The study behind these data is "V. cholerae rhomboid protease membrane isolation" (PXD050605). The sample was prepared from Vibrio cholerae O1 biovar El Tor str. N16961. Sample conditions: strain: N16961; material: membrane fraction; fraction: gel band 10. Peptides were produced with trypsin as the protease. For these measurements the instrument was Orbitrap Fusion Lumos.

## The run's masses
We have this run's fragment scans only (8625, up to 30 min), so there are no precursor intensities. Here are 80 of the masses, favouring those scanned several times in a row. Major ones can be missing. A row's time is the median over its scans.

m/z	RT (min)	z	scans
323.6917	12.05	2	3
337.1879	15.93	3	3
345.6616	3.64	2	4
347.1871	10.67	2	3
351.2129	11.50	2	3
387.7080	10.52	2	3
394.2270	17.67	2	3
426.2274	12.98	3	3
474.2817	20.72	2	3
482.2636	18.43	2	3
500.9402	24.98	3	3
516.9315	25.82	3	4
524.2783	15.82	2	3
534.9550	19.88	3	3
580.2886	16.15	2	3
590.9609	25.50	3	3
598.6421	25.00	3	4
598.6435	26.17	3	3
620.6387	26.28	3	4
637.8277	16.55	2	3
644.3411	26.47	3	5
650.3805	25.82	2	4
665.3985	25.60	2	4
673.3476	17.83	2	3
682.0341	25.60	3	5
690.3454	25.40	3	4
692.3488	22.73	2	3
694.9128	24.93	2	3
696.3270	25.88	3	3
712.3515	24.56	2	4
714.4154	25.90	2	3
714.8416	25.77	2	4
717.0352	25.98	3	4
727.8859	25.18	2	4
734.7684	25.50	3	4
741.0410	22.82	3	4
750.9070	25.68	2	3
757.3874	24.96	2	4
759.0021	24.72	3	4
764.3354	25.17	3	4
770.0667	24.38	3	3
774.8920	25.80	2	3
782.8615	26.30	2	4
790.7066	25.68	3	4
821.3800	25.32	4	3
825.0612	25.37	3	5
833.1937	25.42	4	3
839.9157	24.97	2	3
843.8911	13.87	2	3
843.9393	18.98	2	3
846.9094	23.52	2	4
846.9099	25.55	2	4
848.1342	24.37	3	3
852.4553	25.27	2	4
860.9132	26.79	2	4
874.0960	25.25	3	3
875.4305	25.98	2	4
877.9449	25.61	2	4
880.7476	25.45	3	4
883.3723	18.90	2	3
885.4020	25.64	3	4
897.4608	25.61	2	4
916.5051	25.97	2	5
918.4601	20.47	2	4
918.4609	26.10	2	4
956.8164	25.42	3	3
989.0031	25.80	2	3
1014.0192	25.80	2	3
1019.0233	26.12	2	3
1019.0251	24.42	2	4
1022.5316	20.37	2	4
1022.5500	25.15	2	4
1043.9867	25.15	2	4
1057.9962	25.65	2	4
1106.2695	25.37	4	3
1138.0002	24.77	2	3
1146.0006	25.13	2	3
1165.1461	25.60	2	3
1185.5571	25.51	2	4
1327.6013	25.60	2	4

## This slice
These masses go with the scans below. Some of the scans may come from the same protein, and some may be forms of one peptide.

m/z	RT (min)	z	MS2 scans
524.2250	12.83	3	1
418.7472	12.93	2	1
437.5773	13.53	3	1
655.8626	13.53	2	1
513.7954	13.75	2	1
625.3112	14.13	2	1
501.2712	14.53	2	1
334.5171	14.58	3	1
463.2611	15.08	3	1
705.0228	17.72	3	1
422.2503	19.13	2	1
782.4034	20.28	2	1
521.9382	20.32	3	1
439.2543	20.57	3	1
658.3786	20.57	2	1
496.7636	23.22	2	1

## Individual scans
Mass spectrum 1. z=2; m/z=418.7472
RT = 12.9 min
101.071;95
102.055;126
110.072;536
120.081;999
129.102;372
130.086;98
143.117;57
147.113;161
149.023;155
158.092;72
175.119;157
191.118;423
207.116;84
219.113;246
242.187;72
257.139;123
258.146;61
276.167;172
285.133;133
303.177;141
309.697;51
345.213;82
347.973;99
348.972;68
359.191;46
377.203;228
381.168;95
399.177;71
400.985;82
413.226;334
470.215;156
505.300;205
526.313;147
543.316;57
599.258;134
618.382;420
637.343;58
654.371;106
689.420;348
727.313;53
Putative IDs:
1. FALKTEK	confident
Protein: Lipoprotein (VC_0942, Q9KTG0)
Annotation:
147.113	y1
377.203	y3
505.300	y4
618.382	y5
309.697	y5++
689.420	y6
345.213	y6++
219.113	b2
129.102	y1-H2O
130.086	y1-NH3
258.146	y2-H2O
359.191	y3-H2O
191.118	a2
242.187	int(LK)
102.055	immonium E
120.081	immonium F
Probable second peptide in the scan: HFNAEQIHTR/3 at m/z 418.21, with y1 175.119, y2 276.167, b2 285.133, b3 399.177, y3 413.226, b4 470.215, y4 526.313, b5 599.258, y5 654.371, b6 727.313

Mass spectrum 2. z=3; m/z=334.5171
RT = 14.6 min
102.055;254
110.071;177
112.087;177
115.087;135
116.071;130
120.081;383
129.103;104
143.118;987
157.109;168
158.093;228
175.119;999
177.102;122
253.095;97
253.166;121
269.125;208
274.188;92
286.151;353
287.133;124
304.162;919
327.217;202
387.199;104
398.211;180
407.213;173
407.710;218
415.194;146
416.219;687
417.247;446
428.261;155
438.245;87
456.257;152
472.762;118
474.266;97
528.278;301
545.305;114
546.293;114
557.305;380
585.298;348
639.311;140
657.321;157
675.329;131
Putative IDs:
1. GLREEIER	confident
Protein: Methyl-accepting chemotaxis protein (VC_A1069, Q9KKN3)
Annotation:
175.119	y1
304.162	y2
417.247	y3
546.293	y4
675.329	y5
416.219	y6++
472.762	y7++
327.217	b3
456.257	b4
585.298	b5
157.109	y1-H2O
158.093	y1-NH3
286.151	y2-H2O
287.133	y2-NH3
528.278	y4-H2O
657.321	y5-H2O
407.213	y6-H2O++
407.710	y6-NH3++
438.245	b4-H2O
143.118	a2
428.261	a4
557.305	a5
415.194	int(REE)
102.055	immonium E
112.087	immonium R-NH3

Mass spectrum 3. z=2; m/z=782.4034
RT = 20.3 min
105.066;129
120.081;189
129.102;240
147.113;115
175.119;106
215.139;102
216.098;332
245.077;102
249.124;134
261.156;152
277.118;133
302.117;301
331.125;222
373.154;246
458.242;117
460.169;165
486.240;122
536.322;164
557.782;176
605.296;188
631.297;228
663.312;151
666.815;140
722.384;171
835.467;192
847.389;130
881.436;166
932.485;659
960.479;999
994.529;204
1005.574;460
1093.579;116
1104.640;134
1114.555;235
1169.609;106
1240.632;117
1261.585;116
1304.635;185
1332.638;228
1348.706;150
Putative IDs:
1. SQDEVGLLADKFNK	confident
Protein: Methyl-accepting chemotaxis protein (VC_A1069, Q9KKN3)
Annotation:
147.113	y1
261.156	y2
536.322	y4
722.384	y6
835.467	y7
1005.574	y9
1104.640	y10
1348.706	y12
216.098	b2
331.125	b3
460.169	b4
129.102	y1-H2O
120.081	immonium F

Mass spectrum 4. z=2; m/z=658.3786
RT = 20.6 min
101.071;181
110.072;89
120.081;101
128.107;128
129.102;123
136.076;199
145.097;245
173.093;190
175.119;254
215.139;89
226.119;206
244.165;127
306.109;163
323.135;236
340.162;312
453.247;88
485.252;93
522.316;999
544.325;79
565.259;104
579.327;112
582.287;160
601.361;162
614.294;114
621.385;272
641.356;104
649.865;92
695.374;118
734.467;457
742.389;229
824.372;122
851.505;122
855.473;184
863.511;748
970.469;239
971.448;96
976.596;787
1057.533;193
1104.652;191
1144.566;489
Putative IDs:
1. NPQLELVPHLR	confident
Protein: Methyl-accepting chemotaxis protein (VC_A1069, Q9KKN3)
Annotation:
175.119	y1
522.316	y4
621.385	y5
734.467	y6
863.511	y7
976.596	y8
1104.652	y9
601.361	y10++
340.162	b3
453.247	b4
582.287	b5
695.374	b6
323.135	b3-NH3
565.259	b5-NH3
649.865	precursor-NH3++
226.119	int(PQ)
101.071	immonium Q
110.072	immonium H

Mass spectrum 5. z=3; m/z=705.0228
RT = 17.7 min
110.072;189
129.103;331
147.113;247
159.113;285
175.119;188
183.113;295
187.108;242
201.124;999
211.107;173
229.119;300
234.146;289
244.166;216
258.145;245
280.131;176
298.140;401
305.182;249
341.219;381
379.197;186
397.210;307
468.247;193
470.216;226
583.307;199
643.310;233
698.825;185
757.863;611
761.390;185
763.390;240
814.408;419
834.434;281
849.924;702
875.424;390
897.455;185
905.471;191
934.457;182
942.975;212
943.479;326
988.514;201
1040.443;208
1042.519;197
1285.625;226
Putative IDs:
1. EVSVALTQGADHAAASATQASK	confident
Protein: Methyl-accepting chemotaxis protein (VC_A1069, Q9KKN3)
Annotation:
147.113	y1
234.146	y2
305.182	y3
763.390	y8
834.434	y9
905.471	y10
1042.519	y11
1285.625	y14
643.310	y14++
757.863	y16++
814.408	y17++
849.924	y18++
942.975	y20++
229.119	b2
129.103	y1-H2O
698.825	y15-NH3++
934.457	y20-NH3++
211.107	b2-H2O
298.140	b3-H2O
397.210	b4-H2O
468.247	b5-H2O
201.124	a2
159.113	int(VS-CO)
187.108	int(VS)
258.145	int(SVA)
110.072	immonium H
943.479	y20++ isotope

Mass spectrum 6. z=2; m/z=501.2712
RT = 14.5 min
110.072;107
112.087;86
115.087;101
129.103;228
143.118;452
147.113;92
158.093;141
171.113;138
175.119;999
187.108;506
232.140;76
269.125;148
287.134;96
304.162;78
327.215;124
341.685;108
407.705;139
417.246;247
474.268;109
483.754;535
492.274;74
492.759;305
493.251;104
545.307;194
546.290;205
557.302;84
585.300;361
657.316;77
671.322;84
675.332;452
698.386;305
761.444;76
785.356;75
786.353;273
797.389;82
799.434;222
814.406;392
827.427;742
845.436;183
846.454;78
The same neutral mass as scan 2, in a different charge state and at about the same time. Recurring here: that scan's b3, b5, y1, y2, y3, y4 and y5.
Putative IDs:
1. GLREEIER	confident
Protein: Methyl-accepting chemotaxis protein (VC_A1069, Q9KKN3)
Annotation:
175.119	y1
304.162	y2
417.246	y3
546.290	y4
675.332	y5
171.113	b2
327.215	b3
585.300	b5
698.386	b6
827.427	b7
158.093	y1-NH3
287.134	y2-NH3
657.316	y5-H2O
814.406	y6-NH3
407.705	y6-NH3++
143.118	a2
557.302	a5
799.434	a7
492.759	precursor-NH3++
112.087	immonium R-NH3

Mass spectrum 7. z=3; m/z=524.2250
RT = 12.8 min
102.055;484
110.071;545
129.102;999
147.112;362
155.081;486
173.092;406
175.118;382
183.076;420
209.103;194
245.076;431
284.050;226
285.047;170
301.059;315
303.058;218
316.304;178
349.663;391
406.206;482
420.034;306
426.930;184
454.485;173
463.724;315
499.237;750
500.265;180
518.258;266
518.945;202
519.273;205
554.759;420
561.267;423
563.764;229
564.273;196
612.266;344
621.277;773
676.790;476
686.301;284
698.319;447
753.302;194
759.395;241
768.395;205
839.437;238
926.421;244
Putative IDs:
1. EAEDEADLHEEGAR	confident
Protein: Translation initiation factor IF-2 (infB, Q9KU80)
Annotation:
175.118	y1
561.267	y5
698.319	y6
349.663	y6++
406.206	y7++
926.421	y8
463.724	y8++
499.237	y9++
563.764	y10++
621.277	y11++
554.759	y10-H2O++
612.266	y11-H2O++
676.790	y12-H2O++
183.076	b2-H2O
102.055	a1
173.092	a2
245.076	int(ED)
110.071	immonium H

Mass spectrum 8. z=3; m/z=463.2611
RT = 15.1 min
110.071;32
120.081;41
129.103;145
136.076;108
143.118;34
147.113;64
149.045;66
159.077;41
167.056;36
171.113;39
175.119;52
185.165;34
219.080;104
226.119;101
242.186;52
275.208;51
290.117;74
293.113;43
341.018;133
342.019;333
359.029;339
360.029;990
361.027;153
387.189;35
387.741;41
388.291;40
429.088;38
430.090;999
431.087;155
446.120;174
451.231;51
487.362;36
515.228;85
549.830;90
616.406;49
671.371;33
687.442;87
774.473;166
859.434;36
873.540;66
Putative IDs:
1. M(+15.99)AAPQVSAEVLKK	probable
Protein: Chaperone protein DnaK (dnaK, O34241)
Annotation:
147.113	y1
275.208	y2
388.291	y3
487.362	y4
616.406	y5
687.442	y6
774.473	y7
387.741	y7++
873.540	y8
549.830	y10++
219.080	b2
290.117	b3
515.228	b5
129.103	y1-H2O
226.119	b3-CH4SO
451.231	b5-CH4SO

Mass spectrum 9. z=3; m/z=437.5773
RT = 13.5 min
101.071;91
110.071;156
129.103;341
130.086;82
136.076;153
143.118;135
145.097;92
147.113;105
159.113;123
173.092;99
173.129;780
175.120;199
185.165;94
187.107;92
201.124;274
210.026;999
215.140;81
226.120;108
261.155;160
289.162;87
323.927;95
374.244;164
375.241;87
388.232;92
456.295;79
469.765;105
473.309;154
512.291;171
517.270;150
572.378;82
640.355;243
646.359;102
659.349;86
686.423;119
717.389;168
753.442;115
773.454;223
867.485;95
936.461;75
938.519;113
Putative IDs:
1. TVATANIQHVTR	confident
Protein: Integrase, phage family (VC_1758, Q9KR84)
Annotation:
175.120	y1
375.241	y3
512.291	y4
640.355	y5
753.442	y6
867.485	y7
938.519	y8
469.765	y8++
201.124	b2
173.129	a2
101.071	immonium Q
110.071	immonium H

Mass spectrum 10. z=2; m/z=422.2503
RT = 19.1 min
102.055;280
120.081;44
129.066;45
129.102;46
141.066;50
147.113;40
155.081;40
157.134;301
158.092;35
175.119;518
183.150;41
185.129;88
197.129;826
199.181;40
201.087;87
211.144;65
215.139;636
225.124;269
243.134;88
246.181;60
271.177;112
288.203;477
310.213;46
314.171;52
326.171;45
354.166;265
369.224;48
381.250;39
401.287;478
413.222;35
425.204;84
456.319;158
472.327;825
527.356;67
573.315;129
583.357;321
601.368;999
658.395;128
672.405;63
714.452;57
Putative IDs:
1. ELEALIR	probable
2. EIEALLR	unlikely
These differ only by I and L, which have the same mass.
Protein: Ribosomal large subunit pseudouridine synthase B (rluB, Q9KSS7)
Annotation (first sequence):
175.119	y1
288.203	y2
401.287	y3
472.327	y4
601.368	y5
714.452	y6
243.134	b2
158.092	y1-NH3
271.177	y2-NH3
583.357	y5-H2O
225.124	b2-H2O
354.166	b3-H2O
425.204	b4-H2O
102.055	a1
215.139	a2
157.134	int(AL-CO)
185.129	int(AL)
201.087	int(EA)
314.171	int(LEA)

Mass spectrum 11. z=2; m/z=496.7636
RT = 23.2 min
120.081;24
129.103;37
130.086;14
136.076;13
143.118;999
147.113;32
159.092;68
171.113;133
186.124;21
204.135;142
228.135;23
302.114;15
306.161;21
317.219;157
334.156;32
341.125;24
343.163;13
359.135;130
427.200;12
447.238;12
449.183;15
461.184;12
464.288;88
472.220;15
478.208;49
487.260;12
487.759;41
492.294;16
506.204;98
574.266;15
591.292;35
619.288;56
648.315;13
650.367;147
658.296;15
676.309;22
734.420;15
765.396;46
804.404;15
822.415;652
Putative IDs:
1. GIGDWFLGK	confident
Protein: Methyl-accepting chemotaxis protein (VC_A1069, Q9KKN3)
Annotation:
147.113	y1
204.135	y2
317.219	y3
464.288	y4
650.367	y5
765.396	y6
822.415	y7
171.113	b2
228.135	b3
343.163	b4
676.309	b6
129.103	y1-H2O
130.086	y1-NH3
186.124	y2-H2O
804.404	y7-H2O
658.296	b6-H2O
143.118	a2
648.315	a6
487.759	precursor-H2O++
302.114	int(DW)
306.161	int(WF-CO)
334.156	int(WF)
359.135	int(GDW)
447.238	int(WFL)
449.183	int(DWF)
472.220	int(IGDW)
506.204	int(GDWF)
120.081	immonium F
159.092	immonium W

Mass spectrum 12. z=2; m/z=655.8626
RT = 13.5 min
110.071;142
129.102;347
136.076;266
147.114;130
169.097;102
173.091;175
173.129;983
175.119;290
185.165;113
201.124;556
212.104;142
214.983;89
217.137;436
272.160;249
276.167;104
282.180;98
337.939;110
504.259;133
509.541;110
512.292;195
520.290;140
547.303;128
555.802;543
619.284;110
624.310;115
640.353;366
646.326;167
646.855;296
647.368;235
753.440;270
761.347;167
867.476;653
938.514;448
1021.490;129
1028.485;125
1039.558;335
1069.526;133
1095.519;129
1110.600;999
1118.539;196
The same neutral mass as scan 9, in a different charge state and at about the same time. Recurring here: scan 9's b2, y1, y4, y5, y6, y7 and y8.
Putative IDs:
1. TVATANIQHVTR	confident
Protein: Integrase, phage family (VC_1758, Q9KR84)
Annotation:
175.119	y1
276.167	y2
512.292	y4
640.353	y5
753.440	y6
867.476	y7
938.514	y8
1039.558	y9
520.290	y9++
1110.600	y10
555.802	y10++
201.124	b2
272.160	b3
173.129	a2
646.855	precursor-H2O++
173.091	int(AT)
110.071	immonium H

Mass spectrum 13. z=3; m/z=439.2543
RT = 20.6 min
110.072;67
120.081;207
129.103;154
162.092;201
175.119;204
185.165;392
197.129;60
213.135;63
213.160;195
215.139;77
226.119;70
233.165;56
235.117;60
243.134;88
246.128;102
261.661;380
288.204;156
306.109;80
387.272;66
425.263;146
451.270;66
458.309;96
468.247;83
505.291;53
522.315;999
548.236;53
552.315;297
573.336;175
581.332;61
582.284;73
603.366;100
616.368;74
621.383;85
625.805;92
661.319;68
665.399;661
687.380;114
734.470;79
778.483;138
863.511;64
Same neutral mass as scan 4, in a different charge state and at about the same time. Recurring here: that scan's b5, y1, y4, y5, y6 and y7.
Putative IDs:
1. NPQLELVPHLR	confident
Protein: Methyl-accepting chemotaxis protein (VC_A1069, Q9KKN3)
Annotation:
175.119	y1
288.204	y2
425.263	y3
213.135	y3++
522.315	y4
261.661	y4++
621.383	y5
734.470	y6
863.511	y7
582.284	b5
505.291	y4-NH3
468.247	int(PQLE)
581.332	int(PQLEL)
110.072	immonium H
Probable second peptide in the scan: VLLTIYR/2 at m/z 439.28, with b2 213.160, y3 451.270, y4 552.315, y5 665.399, y6 778.483

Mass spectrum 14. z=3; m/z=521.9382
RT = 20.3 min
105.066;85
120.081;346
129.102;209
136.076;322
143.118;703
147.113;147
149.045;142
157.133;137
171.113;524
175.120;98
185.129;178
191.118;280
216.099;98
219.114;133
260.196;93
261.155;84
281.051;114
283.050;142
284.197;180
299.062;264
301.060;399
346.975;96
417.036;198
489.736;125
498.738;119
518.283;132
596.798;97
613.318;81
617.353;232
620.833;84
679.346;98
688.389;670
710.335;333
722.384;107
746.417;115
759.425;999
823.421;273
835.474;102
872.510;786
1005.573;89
The same neutral mass as scan 3, at another charge and at about the same time. Shared peaks include scan 3's b2, y1, y2, y6, y7 and y9.
Putative IDs:
1. SQDEVGLLADKFNK	probable
Protein: Methyl-accepting chemotaxis protein (VC_A1069, Q9KKN3)
Annotation:
147.113	y1
261.155	y2
722.384	y6
835.474	y7
1005.573	y9
617.353	y11++
216.099	b2
129.102	y1-H2O
120.081	immonium F
Probable second peptide in the scan: AVIAAVEELK/2 at m/z 521.81, with b2 171.113, y2 260.196, b3 284.197, y4 518.283, y6 688.389, y7 759.425, y8 872.510

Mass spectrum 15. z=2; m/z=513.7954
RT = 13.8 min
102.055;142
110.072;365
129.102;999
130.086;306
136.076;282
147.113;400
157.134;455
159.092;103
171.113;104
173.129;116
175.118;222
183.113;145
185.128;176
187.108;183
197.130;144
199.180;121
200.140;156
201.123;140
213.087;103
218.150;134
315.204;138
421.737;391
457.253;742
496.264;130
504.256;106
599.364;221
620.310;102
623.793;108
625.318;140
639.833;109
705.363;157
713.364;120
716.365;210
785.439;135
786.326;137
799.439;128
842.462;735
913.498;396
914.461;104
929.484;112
Putative IDs:
1. IAGWQRPAK	confident
Protein: Bifunctional protein GlmU (glmU, Q9KNH7)
Annotation:
147.113	y1
218.150	y2
315.204	y3
599.364	y5
785.439	y6
842.462	y7
421.737	y7++
913.498	y8
457.253	y8++
185.128	b2
129.102	y1-H2O
130.086	y1-NH3
200.140	y2-H2O
201.123	y2-NH3
157.134	a2
159.092	immonium W

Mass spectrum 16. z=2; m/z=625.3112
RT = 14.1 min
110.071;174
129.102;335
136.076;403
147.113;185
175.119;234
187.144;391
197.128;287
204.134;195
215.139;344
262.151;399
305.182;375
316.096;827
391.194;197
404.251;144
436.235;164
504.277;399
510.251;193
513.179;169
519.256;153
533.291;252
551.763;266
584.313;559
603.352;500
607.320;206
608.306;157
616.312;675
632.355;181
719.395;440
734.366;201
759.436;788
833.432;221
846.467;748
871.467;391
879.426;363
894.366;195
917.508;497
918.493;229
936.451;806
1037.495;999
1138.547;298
Putative IDs:
1. QGM(+15.99)ASGVVIESR	confident
Protein: Translation initiation factor IF-2 (infB, Q9KU80)
Annotation:
175.119	y1
262.151	y2
391.194	y3
504.277	y4
603.352	y5
759.436	y7
846.467	y8
917.508	y9
316.096	b3-NH3
616.312	precursor-H2O++

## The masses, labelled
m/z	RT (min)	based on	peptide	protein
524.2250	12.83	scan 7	EAEDEADLHEEGAR	infB
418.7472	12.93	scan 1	FALKTEK	Lipoprotein (Q9KTG0)
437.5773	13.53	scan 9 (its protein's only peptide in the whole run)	TVATANIQHVTR	Integrase, phage family (Q9KR84) (rests on one peptide)
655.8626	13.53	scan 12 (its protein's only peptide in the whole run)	TVATANIQHVTR	Integrase, phage family (Q9KR84) (rests on one peptide)
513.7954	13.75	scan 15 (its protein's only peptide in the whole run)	IAGWQRPAK	glmU (rests on one peptide)
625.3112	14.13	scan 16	QGM(+15.99)ASGVVIESR	infB
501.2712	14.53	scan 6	GLREEIER	Methyl-accepting chemotaxis protein (Q9KKN3)
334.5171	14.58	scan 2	GLREEIER	Methyl-accepting chemotaxis protein (Q9KKN3)
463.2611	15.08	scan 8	M(+15.99)AAPQVSAEVLKK	dnaK
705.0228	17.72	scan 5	EVSVALTQGADHAAASATQASK	Methyl-accepting chemotaxis protein (Q9KKN3)
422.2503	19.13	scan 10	ELEALIR	rluB
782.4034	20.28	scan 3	SQDEVGLLADKFNK	Methyl-accepting chemotaxis protein (Q9KKN3)
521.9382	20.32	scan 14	SQDEVGLLADKFNK	Methyl-accepting chemotaxis protein (Q9KKN3)
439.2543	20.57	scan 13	NPQLELVPHLR	Methyl-accepting chemotaxis protein (Q9KKN3)
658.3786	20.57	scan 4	NPQLELVPHLR	Methyl-accepting chemotaxis protein (Q9KKN3)
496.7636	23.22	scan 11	GIGDWFLGK	Methyl-accepting chemotaxis protein (Q9KKN3)

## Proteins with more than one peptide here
- Scans 2, 3, 4, 5, 6, 11, 13 and 14: 5 peptides of Methyl-accepting chemotaxis protein (VC_A1069, Q9KKN3). These scans cover residues 64-72, 78-96, 339-352 and 366-387 of its 639 residues.
- Scans 7 and 16: 2 peptides of Translation initiation factor IF-2 (infB, Q9KU80). These scans cover residues 249-262 and 570-581 of its 898 residues.